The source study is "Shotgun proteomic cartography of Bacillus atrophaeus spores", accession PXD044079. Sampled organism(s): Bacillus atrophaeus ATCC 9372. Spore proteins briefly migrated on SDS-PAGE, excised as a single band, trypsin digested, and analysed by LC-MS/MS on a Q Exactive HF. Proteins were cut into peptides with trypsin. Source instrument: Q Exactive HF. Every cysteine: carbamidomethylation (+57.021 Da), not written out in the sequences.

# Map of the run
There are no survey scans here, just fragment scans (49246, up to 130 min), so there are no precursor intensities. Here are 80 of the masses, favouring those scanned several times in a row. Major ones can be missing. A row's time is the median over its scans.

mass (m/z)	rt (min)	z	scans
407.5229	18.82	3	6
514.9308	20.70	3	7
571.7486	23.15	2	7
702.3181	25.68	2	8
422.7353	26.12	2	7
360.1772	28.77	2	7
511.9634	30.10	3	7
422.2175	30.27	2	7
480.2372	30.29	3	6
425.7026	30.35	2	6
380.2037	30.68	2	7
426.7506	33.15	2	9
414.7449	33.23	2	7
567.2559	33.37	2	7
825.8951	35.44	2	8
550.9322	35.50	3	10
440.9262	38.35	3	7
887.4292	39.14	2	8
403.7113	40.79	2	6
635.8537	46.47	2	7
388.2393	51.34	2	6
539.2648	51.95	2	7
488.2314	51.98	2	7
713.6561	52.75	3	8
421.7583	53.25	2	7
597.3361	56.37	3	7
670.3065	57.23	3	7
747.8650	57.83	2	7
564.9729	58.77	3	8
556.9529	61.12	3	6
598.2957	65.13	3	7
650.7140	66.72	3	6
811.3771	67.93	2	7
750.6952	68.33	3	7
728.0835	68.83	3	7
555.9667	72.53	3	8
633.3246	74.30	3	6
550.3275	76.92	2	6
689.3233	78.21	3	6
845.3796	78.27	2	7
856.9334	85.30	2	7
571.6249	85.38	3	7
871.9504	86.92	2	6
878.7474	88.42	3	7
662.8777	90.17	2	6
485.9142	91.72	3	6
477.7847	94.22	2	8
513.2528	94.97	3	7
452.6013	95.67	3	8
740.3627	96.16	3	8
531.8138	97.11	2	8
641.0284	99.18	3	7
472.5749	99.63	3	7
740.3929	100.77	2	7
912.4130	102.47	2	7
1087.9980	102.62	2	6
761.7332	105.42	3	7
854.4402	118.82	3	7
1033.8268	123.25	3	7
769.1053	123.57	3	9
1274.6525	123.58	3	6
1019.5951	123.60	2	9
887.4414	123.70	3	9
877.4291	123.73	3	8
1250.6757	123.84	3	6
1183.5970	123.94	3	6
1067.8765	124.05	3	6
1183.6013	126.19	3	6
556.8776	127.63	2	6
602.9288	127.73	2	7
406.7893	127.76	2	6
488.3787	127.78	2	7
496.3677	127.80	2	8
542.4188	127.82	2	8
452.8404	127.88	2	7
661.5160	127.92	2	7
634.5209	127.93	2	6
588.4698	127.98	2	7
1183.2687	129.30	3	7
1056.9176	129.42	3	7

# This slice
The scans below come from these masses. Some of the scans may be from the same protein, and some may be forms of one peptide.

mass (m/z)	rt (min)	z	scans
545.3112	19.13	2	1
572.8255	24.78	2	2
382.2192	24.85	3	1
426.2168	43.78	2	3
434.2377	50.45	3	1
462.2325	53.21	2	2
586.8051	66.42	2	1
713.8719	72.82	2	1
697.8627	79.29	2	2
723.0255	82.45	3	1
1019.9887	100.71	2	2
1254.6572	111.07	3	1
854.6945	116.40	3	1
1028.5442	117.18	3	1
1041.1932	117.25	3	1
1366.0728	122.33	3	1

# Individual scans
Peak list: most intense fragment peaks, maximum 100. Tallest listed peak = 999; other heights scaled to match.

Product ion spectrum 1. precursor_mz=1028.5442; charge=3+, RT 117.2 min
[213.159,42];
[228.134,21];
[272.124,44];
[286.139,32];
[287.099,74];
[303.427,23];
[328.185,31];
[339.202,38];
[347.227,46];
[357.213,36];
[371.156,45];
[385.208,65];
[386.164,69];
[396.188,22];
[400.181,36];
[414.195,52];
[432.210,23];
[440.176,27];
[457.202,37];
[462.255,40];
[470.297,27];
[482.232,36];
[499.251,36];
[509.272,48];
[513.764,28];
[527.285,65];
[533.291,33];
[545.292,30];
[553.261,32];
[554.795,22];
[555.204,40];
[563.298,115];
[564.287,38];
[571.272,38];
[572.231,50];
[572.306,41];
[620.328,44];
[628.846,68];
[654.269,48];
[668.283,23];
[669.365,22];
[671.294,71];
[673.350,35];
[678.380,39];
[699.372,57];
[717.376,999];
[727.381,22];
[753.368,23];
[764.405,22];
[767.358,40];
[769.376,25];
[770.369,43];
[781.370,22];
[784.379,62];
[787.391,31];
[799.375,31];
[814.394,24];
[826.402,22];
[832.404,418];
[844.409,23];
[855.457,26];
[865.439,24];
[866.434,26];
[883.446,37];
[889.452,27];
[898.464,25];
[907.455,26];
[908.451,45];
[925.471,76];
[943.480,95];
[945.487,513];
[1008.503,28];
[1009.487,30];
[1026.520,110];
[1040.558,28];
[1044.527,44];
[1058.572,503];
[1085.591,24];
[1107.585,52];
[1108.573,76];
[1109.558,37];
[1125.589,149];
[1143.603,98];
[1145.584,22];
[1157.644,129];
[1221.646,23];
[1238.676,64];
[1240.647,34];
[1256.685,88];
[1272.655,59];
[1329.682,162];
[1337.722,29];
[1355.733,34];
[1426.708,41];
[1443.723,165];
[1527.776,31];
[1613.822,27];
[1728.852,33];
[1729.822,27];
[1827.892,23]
What it could be: {"TATGTIQNGVTVIVDGINGDVIIDPSADTVK": "near certain"}
From: Phosphoenolpyruvate-protein phosphotransferase (BATR1942_04720, A0ABM5LVL8)
Peaks accounted for:
  347.227 y3
  462.255 y4
  533.291 y5
  620.328 y6
  717.376 y7
  832.404 y8
  945.487 y9
  1058.572 y10
  1157.644 y11
  1272.655 y12
  1329.682 y13
  1443.723 y14
  1613.822 y16
  1728.852 y17
  432.210 b5
  545.292 b6
  673.350 b7
  787.391 b8
  844.409 b9
  943.480 b10
  1044.527 b11
  1143.603 b12
  1256.685 b13
  1355.733 b14
  1527.776 b16
  699.372 y7-H2O
  814.394 y8-H2O
  1040.558 y10-H2O
  1426.708 y14-NH3
  414.195 b5-H2O
  527.285 b6-H2O
  769.376 b8-H2O
  770.369 b8-NH3
  826.402 b9-H2O
  925.471 b10-H2O
  1026.520 b11-H2O
  1125.589 b12-H2O
  1238.676 b13-H2O
  1337.722 b14-H2O
  213.159 int VI
  228.134 int IN
  272.124 int VDG
  286.139 int DGI
  287.099 int NGD
  328.185 int IVD
  357.213 int GVTV
  371.156 int DPSA
  385.208 int IVDG
  386.164 int NGDV
  400.181 int DGIN
  571.272 int PSADTV

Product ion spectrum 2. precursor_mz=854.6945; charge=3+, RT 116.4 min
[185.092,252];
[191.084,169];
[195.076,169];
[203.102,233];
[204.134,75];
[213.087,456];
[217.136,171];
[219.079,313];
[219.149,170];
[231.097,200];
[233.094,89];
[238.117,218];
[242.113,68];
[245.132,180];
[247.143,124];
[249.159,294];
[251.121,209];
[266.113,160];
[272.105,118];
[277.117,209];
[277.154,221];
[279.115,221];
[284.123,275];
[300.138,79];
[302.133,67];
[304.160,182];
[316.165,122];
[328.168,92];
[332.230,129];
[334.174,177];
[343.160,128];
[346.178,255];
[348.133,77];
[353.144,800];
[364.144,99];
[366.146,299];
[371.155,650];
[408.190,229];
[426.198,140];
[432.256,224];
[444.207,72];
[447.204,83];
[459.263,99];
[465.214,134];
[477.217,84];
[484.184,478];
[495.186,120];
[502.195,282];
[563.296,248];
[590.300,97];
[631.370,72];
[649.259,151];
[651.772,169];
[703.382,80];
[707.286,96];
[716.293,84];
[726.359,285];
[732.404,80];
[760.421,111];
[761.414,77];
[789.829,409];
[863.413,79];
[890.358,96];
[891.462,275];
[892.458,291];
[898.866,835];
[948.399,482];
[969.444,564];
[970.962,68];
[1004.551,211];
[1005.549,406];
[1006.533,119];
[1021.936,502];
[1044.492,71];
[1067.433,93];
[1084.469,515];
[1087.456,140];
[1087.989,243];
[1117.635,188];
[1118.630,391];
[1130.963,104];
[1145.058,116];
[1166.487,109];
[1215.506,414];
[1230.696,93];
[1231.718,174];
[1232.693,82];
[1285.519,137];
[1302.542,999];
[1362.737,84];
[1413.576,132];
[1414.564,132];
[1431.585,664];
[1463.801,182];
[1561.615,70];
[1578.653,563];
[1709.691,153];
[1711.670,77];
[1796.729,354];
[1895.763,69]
What it could be: {"ETASMFVSMFESMDNEYMKER": "near certain"}
From: Phosphoenolpyruvate-protein phosphotransferase (BATR1942_04720, A0ABM5LVL8)
Peaks accounted for:
  304.160 y2
  432.256 y3
  563.296 y4
  726.359 y5
  969.444 y7
  1084.469 y8
  1215.506 y9
  1302.542 y10
  651.772 y10++
  1431.585 y11
  716.293 y11++
  1578.653 y12
  789.829 y12++
  1709.691 y13
  1796.729 y14
  898.866 y14++
  948.399 y15++
  1021.936 y16++
  1087.456 y17++
  1130.963 y18++
  1166.487 y19++
  231.097 b2
  302.133 b3
  1067.433 y8-NH3
  1285.519 y10-NH3
  1413.576 y11-H2O
  1414.564 y11-NH3
  707.286 y11-H2O++
  1561.615 y12-NH3
  890.358 y14-NH3++
  213.087 b2-H2O
  284.123 b3-H2O
  371.155 b4-H2O
  502.195 b5-H2O
  649.259 b6-H2O
  203.102 a2
  191.084 int SM-CO
  219.079 int SM
  219.149 int FV-CO
  247.143 int FV
  251.121 int MF-CO
  277.117 int FE
  279.115 int MF
  316.165 int FVS-H2O
  334.174 int FVS
  348.133 int SMF-H2O
  366.146 int SMF
  465.214 int SMFV
  495.186 int SMFE
Probable second peptide in the scan: IMTMLLIMEALDKGK/2 at m/z 853.97, with y2 204.134, b2 245.132, y3 332.230, b3 346.178, b4 477.217, b5 590.300, b6 703.382, y7 760.421, y8 891.462

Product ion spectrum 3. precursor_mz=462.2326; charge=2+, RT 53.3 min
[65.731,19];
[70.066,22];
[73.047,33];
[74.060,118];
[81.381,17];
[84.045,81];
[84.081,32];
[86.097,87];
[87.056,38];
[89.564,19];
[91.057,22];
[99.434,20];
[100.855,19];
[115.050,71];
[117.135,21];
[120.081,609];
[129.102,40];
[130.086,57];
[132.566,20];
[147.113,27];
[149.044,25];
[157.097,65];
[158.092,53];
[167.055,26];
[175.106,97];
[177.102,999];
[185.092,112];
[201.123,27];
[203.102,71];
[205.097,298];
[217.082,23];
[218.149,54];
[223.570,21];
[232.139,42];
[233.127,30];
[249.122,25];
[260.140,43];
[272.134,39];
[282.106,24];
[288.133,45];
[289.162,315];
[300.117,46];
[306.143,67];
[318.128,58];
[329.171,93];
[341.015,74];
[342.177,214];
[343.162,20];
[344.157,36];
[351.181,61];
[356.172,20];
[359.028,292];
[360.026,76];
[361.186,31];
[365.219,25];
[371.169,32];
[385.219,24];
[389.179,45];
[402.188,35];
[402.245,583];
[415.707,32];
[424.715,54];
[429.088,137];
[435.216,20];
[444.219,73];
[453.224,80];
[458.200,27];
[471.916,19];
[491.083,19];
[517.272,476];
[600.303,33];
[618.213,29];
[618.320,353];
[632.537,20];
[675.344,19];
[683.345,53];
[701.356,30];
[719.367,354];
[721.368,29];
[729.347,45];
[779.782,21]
What it could be: {"GFTTDIGGR": "near certain"}
From: Phosphoenolpyruvate-protein phosphotransferase (BATR1942_04720, A0ABM5LVL8)
Peaks accounted for:
  232.139 y2
  289.162 y3
  402.245 y4
  517.272 y5
  618.320 y6
  719.367 y7
  205.097 b2
  306.143 b3
  158.092 y1-NH3
  272.134 y3-NH3
  385.219 y4-NH3
  701.356 y7-H2O
  351.181 y7-H2O++
  424.715 y8-H2O++
  288.133 b3-H2O
  389.179 b4-H2O
  177.102 a2
  453.224 prec-H2O++
  87.056 int GG-CO
  115.050 int GG
  175.106 int TT-CO
  185.092 int TT-H2O
  203.102 int TT
  217.082 int TD
  249.122 int FT
  300.117 int TTD-H2O
  318.128 int TTD
  343.162 int DIGG
  74.060 imm(T)
  86.097 imm(L/I)
  120.081 imm(F)

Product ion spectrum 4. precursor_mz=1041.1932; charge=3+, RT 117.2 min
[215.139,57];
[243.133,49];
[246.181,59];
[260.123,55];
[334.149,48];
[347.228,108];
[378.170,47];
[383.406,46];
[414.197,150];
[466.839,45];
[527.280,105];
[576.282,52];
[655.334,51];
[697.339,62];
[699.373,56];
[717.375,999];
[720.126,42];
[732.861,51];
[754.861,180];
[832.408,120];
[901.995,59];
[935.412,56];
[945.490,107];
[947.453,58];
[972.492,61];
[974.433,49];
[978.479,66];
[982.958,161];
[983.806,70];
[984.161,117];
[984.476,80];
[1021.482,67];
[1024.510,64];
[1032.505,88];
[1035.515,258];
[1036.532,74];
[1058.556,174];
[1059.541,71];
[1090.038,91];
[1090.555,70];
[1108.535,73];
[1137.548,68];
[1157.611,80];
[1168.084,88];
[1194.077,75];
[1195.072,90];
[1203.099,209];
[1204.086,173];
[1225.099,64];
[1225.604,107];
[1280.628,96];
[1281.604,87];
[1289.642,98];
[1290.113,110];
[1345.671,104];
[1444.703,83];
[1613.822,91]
What it could be: {"TATGTIQNGVTVIVDGINGDVIIDPSADTVK with a potassium ion in place of a proton (+37.956 Da); the site is not settled": "toss-up"}
From: Phosphoenolpyruvate-protein phosphotransferase (BATR1942_04720, A0ABM5LVL8), if the peptide is right
Peaks accounted for:
  246.181 y2
  347.228 y3
  717.375 y7
  832.408 y8
  945.490 y9
  1058.556 y10
  1157.611 y11
  1613.822 y16
  1090.038 y21++
  1168.084 y23++
  1225.099 y24++
  1345.671 y26++
  699.373 y7-H2O
  1280.628 y25-NH3++
  414.197 b5-H2O
  527.280 b6-H2O
  655.334 b7-H2O
  1035.515 prec-NH3+++
  215.139 int TI
  260.123 int TGT
  1225.604 y24++ isotope

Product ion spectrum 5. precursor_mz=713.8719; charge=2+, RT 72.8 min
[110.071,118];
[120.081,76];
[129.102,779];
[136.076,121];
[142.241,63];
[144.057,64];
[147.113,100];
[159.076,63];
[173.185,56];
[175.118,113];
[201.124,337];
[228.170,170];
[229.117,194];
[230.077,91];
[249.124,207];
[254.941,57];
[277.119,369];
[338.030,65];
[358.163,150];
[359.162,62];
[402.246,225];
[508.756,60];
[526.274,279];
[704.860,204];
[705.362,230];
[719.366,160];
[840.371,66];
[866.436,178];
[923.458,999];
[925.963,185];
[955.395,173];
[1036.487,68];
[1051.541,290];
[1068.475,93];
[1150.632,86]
What it could be: {"EFVKGFTTDIGGR": "near certain"}
From: Phosphoenolpyruvate-protein phosphotransferase (BATR1942_04720, A0ABM5LVL8)
Peaks accounted for:
  175.118 y1
  402.246 y4
  719.366 y7
  866.436 y8
  923.458 y9
  1051.541 y10
  526.274 y10++
  1150.632 y11
  277.119 b2
  249.124 a2
  704.860 prec-H2O++
  705.362 prec-NH3++
  201.124 int DI-CO
  228.170 int VK
  229.117 int DI
  120.081 imm(F)

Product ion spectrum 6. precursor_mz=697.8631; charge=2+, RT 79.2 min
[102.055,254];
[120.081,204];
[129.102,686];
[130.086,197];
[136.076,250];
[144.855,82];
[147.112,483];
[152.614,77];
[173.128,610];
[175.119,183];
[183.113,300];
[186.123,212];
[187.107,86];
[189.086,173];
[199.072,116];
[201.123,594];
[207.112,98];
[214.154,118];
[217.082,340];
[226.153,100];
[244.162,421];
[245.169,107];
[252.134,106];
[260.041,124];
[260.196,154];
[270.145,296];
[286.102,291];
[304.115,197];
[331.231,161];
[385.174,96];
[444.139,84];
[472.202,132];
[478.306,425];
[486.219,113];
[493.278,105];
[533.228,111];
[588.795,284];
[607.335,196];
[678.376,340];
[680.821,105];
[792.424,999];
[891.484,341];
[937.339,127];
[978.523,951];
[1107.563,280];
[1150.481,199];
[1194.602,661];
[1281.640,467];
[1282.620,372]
What it could be: {"ISSESVNAEFALK": "near certain"}
From: Phosphoenolpyruvate-protein phosphotransferase (BATR1942_04720, A0ABM5LVL8)
Peaks accounted for:
  147.112 y1
  260.196 y2
  331.231 y3
  478.306 y4
  607.335 y5
  678.376 y6
  792.424 y7
  891.484 y8
  978.523 y9
  1107.563 y10
  1194.602 y11
  1281.640 y12
  201.123 b2
  129.102 y1-H2O
  130.086 y1-NH3
  588.795 y11-H2O++
  183.113 b2-H2O
  270.145 b3-H2O
  486.219 b5-H2O
  173.128 a2
  187.107 int SV
  189.086 int SE-CO
  199.072 int SE-H2O
  217.082 int SE
  286.102 int SSE-H2O
  304.115 int SSE
  102.055 imm(E)
  120.081 imm(F)

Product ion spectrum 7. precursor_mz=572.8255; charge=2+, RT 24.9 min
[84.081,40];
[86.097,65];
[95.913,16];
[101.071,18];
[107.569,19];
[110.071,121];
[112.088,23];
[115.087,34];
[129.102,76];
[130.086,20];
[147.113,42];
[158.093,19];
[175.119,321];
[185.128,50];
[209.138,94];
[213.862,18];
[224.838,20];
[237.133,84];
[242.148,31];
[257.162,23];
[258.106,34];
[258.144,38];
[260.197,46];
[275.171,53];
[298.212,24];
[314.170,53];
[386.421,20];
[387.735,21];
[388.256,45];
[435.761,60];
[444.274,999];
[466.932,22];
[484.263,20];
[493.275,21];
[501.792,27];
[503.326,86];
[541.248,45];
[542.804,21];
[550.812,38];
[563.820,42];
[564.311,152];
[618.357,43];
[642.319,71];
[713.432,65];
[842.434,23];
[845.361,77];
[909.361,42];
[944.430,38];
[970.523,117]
What it could be: {"AADIRDVTKR": "near certain"}
From: Phosphoenolpyruvate-protein phosphotransferase (BATR1942_04720, A0ABM5LVL8)
Peaks accounted for:
  175.119 y1
  503.326 y4
  618.357 y5
  387.735 y6++
  444.274 y7++
  501.792 y8++
  258.106 b3
  642.319 b6
  842.434 b8
  970.523 b9
  158.093 y1-NH3
  435.761 y7-NH3++
  493.275 y8-NH3++
  115.087 a2
  563.820 prec-H2O++
  564.311 prec-NH3++
  84.081 imm(K-NH3)
  86.097 imm(L/I)
  112.088 imm(R-NH3)

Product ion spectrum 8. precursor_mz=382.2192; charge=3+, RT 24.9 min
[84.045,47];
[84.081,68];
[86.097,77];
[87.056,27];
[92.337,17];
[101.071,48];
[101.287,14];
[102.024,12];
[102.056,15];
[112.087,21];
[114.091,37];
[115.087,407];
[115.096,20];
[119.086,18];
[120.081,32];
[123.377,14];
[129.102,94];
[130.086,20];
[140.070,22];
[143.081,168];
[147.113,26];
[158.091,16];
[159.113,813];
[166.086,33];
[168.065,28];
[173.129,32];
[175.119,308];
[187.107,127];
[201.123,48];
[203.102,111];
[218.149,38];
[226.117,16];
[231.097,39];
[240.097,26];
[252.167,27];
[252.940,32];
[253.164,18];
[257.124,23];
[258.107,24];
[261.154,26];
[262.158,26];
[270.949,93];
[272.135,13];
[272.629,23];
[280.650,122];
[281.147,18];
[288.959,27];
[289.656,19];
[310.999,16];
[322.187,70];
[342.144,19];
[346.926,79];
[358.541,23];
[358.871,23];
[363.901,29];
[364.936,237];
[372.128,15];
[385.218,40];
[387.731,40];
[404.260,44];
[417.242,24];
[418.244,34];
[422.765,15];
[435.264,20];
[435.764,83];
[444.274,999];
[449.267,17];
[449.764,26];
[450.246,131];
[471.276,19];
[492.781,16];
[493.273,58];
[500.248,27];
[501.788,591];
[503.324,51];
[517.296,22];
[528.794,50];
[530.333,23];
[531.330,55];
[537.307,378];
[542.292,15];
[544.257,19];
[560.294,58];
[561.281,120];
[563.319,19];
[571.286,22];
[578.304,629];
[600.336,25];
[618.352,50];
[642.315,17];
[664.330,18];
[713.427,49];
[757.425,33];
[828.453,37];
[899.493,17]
The same neutral mass as scan 7, at another charge and at about the same time. Shared peaks include that scan's b3, b6, y1, y4, y5, y6++, y7++ and y8++.
What it could be: {"AADIRDVTKR": "near certain"}
From: Phosphoenolpyruvate-protein phosphotransferase (BATR1942_04720, A0ABM5LVL8)
Peaks accounted for:
  175.119 y1
  404.260 y3
  503.324 y4
  252.167 y4++
  618.352 y5
  387.731 y6++
  444.274 y7++
  501.788 y8++
  537.307 y9++
  358.541 y9+++
  143.081 b2
  258.107 b3
  642.315 b6
  158.091 y1-NH3
  600.336 y5-H2O
  757.425 y6-NH3
  435.264 y7-H2O++
  435.764 y7-NH3++
  492.781 y8-H2O++
  493.273 y8-NH3++
  528.794 y9-NH3++
  240.097 b3-H2O
  115.087 a2
  173.129 int VT-CO
  201.123 int VT
  272.135 int RD
  385.218 int DIR
  500.248 int DIRD
  84.081 imm(K-NH3)
  86.097 imm(L/I)
  112.087 imm(R-NH3)

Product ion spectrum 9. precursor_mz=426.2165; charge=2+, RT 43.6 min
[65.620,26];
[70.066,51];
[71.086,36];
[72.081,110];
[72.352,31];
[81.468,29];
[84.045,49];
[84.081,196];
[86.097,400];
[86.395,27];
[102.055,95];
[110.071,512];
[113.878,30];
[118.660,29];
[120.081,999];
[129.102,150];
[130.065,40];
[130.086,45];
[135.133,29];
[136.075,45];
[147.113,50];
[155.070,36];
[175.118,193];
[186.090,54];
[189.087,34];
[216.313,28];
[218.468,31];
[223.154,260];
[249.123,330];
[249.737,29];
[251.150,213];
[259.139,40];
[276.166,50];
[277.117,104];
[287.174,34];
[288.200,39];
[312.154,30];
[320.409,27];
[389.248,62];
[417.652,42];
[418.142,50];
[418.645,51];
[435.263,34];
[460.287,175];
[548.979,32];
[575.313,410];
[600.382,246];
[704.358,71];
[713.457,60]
What it could be: {"FEDAITR": "near certain"}
From: Phosphoenolpyruvate-protein phosphotransferase (BATR1942_04720, A0ABM5LVL8)
Peaks accounted for:
  175.118 y1
  276.166 y2
  389.248 y3
  460.287 y4
  575.313 y5
  704.358 y6
  277.117 b2
  259.139 y2-NH3
  249.123 a2
  84.045 imm(E-H2O)
  86.097 imm(L/I)
  102.055 imm(E)
  120.081 imm(F)

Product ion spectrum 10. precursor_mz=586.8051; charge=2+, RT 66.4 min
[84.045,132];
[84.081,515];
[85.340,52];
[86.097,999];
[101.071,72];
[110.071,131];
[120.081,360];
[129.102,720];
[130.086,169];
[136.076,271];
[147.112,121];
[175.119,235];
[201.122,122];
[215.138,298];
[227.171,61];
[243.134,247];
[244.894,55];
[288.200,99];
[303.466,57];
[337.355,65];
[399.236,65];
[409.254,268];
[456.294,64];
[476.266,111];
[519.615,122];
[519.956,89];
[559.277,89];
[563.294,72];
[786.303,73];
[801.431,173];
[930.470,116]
What it could be: {"LEEPDLTVEK": "very likely"}
From: Phosphoenolpyruvate-protein phosphotransferase (BATR1942_04720, A0ABM5LVL8)
Peaks accounted for:
  147.112 y1
  476.266 y4
  801.431 y7
  930.470 y8
  243.134 b2
  129.102 y1-H2O
  130.086 y1-NH3
  215.138 a2
  84.045 imm(E-H2O)
  84.081 imm(K-NH3)
  86.097 imm(L/I)

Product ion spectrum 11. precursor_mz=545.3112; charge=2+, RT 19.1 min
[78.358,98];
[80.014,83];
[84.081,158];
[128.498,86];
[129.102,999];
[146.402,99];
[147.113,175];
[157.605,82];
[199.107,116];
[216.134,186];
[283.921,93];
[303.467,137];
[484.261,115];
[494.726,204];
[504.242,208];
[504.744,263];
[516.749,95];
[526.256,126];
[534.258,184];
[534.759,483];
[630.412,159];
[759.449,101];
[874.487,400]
What it could be: {"SKDELEKIK": "near certain"}
From: Phosphoenolpyruvate-protein phosphotransferase (BATR1942_04720, A0ABM5LVL8)
Peaks accounted for:
  147.113 y1
  630.412 y5
  759.449 y6
  874.487 y7
  216.134 b2
  129.102 y1-H2O
  199.107 b2-NH3
  84.081 imm(K-NH3)

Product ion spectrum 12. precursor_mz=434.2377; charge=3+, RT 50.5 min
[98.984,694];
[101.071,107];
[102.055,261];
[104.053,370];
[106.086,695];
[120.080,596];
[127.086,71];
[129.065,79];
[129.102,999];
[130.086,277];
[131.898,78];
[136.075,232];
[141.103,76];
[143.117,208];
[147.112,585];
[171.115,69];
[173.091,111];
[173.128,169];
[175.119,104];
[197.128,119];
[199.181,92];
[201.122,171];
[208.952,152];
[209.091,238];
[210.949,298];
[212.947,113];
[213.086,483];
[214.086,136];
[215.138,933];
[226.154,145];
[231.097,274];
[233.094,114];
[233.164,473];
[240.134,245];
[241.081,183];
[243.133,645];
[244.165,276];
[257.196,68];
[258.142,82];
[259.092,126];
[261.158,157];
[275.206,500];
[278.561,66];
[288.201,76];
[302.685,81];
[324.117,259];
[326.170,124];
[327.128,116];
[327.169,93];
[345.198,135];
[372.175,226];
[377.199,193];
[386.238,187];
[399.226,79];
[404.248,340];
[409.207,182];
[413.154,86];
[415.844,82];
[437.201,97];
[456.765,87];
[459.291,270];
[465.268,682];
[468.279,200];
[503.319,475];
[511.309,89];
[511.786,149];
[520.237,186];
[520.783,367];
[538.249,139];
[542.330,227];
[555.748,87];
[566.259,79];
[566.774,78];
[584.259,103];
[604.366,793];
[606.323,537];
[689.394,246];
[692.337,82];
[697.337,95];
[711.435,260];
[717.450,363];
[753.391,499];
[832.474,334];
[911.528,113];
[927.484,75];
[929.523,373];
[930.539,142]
Against scan 10, this peptide measures about 128.10 Da heavier. Shared peaks include scan 10's b2 and y1. Moved by the same mass: scan 10's y4 to 604.366 (y5 here), y7 to 929.523 (y8 here).
What it could be: {"LEEPDLTVEKK": "near certain"}
From: Phosphoenolpyruvate-protein phosphotransferase (BATR1942_04720, A0ABM5LVL8)
Peaks accounted for:
  147.112 y1
  275.206 y2
  404.248 y3
  503.319 y4
  604.366 y5
  302.685 y5++
  717.450 y6
  832.474 y7
  929.523 y8
  465.268 y8++
  243.133 b2
  372.175 b3
  584.259 b5
  697.337 b6
  129.102 y1-H2O
  130.086 y1-NH3
  257.196 y2-H2O
  386.238 y3-H2O
  911.528 y8-H2O
  520.783 y9-H2O++
  215.138 a2
  326.170 int PDL
  102.055 imm(E)

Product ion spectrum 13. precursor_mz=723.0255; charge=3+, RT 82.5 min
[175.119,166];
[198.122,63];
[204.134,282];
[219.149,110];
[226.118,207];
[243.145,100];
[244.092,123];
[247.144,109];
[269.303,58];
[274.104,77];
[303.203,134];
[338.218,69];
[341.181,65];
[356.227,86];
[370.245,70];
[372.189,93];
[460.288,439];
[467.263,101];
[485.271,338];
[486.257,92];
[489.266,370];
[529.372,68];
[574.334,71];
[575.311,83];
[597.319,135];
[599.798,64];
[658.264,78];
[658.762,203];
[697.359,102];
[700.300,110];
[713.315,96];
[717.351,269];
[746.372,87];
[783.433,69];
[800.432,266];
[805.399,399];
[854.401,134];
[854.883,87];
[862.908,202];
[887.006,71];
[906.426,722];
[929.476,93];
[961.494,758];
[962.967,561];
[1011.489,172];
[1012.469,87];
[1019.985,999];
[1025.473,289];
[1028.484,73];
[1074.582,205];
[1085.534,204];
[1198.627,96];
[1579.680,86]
Compared with scan 9, the neutral mass is about 1315.64 Da heavier. Recurring here: that scan's y1, y4 and y5.
What it could be: {"KNISDSEAEVSRFEDAITR": "near certain"}
From: Phosphoenolpyruvate-protein phosphotransferase (BATR1942_04720, A0ABM5LVL8)
Peaks accounted for:
  175.119 y1
  460.288 y4
  575.311 y5
  597.319 y10++
  697.359 y12++
  805.399 y14++
  862.908 y15++
  906.426 y16++
  962.967 y17++
  1019.985 y18++
  243.145 b2
  356.227 b3
  854.401 b15++
  1011.489 y18-NH3++
  226.118 b2-NH3
  338.218 b3-H2O
  717.351 prec-NH3+++

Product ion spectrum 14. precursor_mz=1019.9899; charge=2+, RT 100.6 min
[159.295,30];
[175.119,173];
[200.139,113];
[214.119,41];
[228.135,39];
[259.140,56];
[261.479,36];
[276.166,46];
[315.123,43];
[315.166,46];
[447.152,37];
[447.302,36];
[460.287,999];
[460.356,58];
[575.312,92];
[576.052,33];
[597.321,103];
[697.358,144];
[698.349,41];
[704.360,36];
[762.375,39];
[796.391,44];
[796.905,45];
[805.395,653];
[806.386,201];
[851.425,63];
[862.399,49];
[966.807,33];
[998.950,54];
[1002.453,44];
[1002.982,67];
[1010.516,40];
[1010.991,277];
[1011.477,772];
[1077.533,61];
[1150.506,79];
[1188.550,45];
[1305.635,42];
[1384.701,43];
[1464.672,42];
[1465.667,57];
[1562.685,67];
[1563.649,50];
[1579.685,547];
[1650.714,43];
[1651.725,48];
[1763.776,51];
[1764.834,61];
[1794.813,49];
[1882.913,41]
Compared with scan 13, the neutral mass is about 128.09 Da lighter. Shared peaks include scan 13's y1, y4, y5, y10++, y12++ and y14++. Moved by the same mass: scan 13's b3 to 228.135 (b2 here).
What it could be: {"NISDSEAEVSRFEDAITR": "near certain"}
From: Phosphoenolpyruvate-protein phosphotransferase (BATR1942_04720, A0ABM5LVL8)
Peaks accounted for:
  175.119 y1
  276.166 y2
  460.287 y4
  575.312 y5
  704.360 y6
  851.425 y7
  597.321 y10++
  697.358 y12++
  805.395 y14++
  228.135 b2
  315.166 b3
  1188.550 b11
  1464.672 b13
  1579.685 b14
  1650.714 b15
  259.140 y2-NH3
  1077.533 y9-NH3
  1305.635 y11-NH3
  796.391 y14-H2O++
  1794.813 y16-NH3
  200.139 a2
  1010.991 prec-H2O++
  1011.477 prec-NH3++
  1465.667 b13 isotope
  1651.725 b15 isotope

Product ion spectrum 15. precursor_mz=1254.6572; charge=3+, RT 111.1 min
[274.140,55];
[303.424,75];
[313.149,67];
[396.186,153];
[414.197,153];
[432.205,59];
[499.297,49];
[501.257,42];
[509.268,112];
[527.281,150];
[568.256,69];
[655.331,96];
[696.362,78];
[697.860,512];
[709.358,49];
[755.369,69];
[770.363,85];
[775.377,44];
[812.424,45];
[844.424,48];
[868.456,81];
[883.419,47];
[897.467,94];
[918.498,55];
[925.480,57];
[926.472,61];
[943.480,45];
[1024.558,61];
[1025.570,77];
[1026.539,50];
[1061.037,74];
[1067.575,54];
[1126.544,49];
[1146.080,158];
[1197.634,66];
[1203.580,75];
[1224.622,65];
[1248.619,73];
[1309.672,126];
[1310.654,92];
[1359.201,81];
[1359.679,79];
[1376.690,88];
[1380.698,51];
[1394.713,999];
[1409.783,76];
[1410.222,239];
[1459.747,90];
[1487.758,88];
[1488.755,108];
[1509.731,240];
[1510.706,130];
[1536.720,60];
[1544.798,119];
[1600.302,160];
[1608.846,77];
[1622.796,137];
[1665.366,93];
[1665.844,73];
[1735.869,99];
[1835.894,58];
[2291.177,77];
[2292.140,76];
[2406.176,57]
What it could be: {"TATGTIQNGVTVIVDGINGDVIIDPSADTVKKYEEK picked at isotope +1": "near certain"}
From: Phosphoenolpyruvate-protein phosphotransferase (BATR1942_04720, A0ABM5LVL8)
Peaks accounted for:
  568.256 y4
  696.362 y5
  1024.558 y8
  1394.713 y12
  697.860 y12++
  1509.731 y13
  755.369 y13++
  1622.796 y14
  868.456 y15++
  1061.037 y19++
  2291.177 y21
  1146.080 y21++
  2406.176 y22
  1203.580 y22++
  1309.672 y24++
  1359.201 y25++
  1487.758 y28++
  1544.798 y29++
  1608.846 y30++
  1665.366 y31++
  274.140 b3
  432.205 b5
  844.424 b9
  943.480 b10
  1376.690 y12-H2O
  1600.302 y30-NH3++
  1735.869 y33-NH3++
  313.149 b4-H2O
  414.197 b5-H2O
  527.281 b6-H2O
  655.331 b7-H2O
  770.363 b8-NH3
  925.480 b10-H2O
  926.472 b10-NH3
  1026.539 b11-H2O
  1126.544 b12-NH3
  1248.619 prec-NH3+++
  1025.570 y8 isotope

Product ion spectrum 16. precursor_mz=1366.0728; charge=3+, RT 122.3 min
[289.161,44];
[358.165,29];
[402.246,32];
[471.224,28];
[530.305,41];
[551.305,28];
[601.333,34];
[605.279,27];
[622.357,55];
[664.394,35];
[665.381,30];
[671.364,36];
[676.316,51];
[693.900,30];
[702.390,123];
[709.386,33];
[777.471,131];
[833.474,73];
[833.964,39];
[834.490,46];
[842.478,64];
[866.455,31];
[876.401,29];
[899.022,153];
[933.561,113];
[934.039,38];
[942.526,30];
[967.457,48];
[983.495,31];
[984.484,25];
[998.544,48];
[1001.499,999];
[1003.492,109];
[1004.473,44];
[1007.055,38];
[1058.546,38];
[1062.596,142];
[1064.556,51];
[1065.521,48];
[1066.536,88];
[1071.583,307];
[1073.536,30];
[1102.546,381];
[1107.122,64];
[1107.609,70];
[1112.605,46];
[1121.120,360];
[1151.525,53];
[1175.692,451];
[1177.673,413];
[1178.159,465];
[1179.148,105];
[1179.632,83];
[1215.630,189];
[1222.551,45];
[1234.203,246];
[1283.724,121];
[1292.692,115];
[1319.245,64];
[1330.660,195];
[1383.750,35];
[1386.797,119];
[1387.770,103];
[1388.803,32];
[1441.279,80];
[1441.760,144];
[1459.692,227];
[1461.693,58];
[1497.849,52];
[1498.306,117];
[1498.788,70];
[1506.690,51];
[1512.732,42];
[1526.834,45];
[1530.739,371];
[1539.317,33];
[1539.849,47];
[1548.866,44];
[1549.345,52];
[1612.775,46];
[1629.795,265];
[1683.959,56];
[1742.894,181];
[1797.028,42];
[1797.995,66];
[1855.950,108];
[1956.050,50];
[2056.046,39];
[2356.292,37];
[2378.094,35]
What it could be: {"RVTGHLLGVEIPNPSLISEEVIIVAEDLTPSDTAQLNR": "near certain"}
From: Phosphoenolpyruvate-protein phosphotransferase (BATR1942_04720, A0ABM5LVL8)
Peaks accounted for:
  289.161 y2
  402.246 y3
  530.305 y4
  601.333 y5
  702.390 y6
  1001.499 y9
  1102.546 y10
  1215.630 y11
  1330.660 y12
  1459.692 y13
  1530.739 y14
  1629.795 y15
  1742.894 y16
  1855.950 y17
  551.305 b5
  664.394 b6
  777.471 b7
  834.490 b8
  933.561 b9
  1062.596 b10
  1175.692 b11
  1386.797 b13
  693.900 b13++
  1683.959 b16
  842.478 b16++
  1797.028 b17
  899.022 b17++
  942.526 b18++
  1007.055 b19++
  1071.583 b20++
  1121.120 b21++
  1177.673 b22++
  1234.203 b23++
  1283.724 b24++
  1319.245 b25++
  1383.750 b26++
  1441.279 b27++
  1497.849 b28++
  983.495 y9-H2O
  984.484 y9-NH3
  1512.732 y14-H2O
  1612.775 y15-NH3
  833.474 b16-H2O++
  833.964 b16-NH3++
  934.039 b18-NH3++
  998.544 b19-NH3++
  1112.605 b21-NH3++
  1539.849 b29-NH3++
  622.357 int PNPSLI

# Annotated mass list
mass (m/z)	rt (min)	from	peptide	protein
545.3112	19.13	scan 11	SKDELEKIK	Phosphoenolpyruvate-protein phosphotransferase (A0ABM5LVL8)
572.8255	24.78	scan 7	AADIRDVTKR	Phosphoenolpyruvate-protein phosphotransferase (A0ABM5LVL8)
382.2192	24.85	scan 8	AADIRDVTKR	Phosphoenolpyruvate-protein phosphotransferase (A0ABM5LVL8)
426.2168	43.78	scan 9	FEDAITR	Phosphoenolpyruvate-protein phosphotransferase (A0ABM5LVL8)
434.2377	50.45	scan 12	LEEPDLTVEKK	Phosphoenolpyruvate-protein phosphotransferase (A0ABM5LVL8)
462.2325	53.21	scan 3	GFTTDIGGR	Phosphoenolpyruvate-protein phosphotransferase (A0ABM5LVL8)
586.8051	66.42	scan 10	LEEPDLTVEK	Phosphoenolpyruvate-protein phosphotransferase (A0ABM5LVL8)
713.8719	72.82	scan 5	EFVKGFTTDIGGR	Phosphoenolpyruvate-protein phosphotransferase (A0ABM5LVL8)
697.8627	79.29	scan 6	ISSESVNAEFALK	Phosphoenolpyruvate-protein phosphotransferase (A0ABM5LVL8)
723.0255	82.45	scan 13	KNISDSEAEVSRFEDAITR	Phosphoenolpyruvate-protein phosphotransferase (A0ABM5LVL8)
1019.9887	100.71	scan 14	NISDSEAEVSRFEDAITR	Phosphoenolpyruvate-protein phosphotransferase (A0ABM5LVL8)
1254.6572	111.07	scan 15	TATGTIQNGVTVIVDGINGDVIIDPSADTVKKYEEK picked at isotope +1	Phosphoenolpyruvate-protein phosphotransferase (A0ABM5LVL8)
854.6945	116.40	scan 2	ETASMFVSMFESMDNEYMKER	Phosphoenolpyruvate-protein phosphotransferase (A0ABM5LVL8)
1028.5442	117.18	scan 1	TATGTIQNGVTVIVDGINGDVIIDPSADTVK	Phosphoenolpyruvate-protein phosphotransferase (A0ABM5LVL8)
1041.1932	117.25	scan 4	TATGTIQNGVTVIVDGINGDVIIDPSADTVK plus a potassium ion in place of a proton (+37.956 Da), site not determined (only a guess)	Phosphoenolpyruvate-protein phosphotransferase (A0ABM5LVL8), if the peptide is right
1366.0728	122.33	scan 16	RVTGHLLGVEIPNPSLISEEVIIVAEDLTPSDTAQLNR	Phosphoenolpyruvate-protein phosphotransferase (A0ABM5LVL8)

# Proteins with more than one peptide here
- Scans 1, 2, 3, 5, 6, 7, 8, 9, 10, 11, 12, 13, 14, 15 and 16: 14 peptides of Phosphoenolpyruvate-protein phosphotransferase (BATR1942_04720, A0ABM5LVL8). These scans cover residues 21-58, 93-186 and 207-242 of its 571 residues. Scan 4 may belong here too.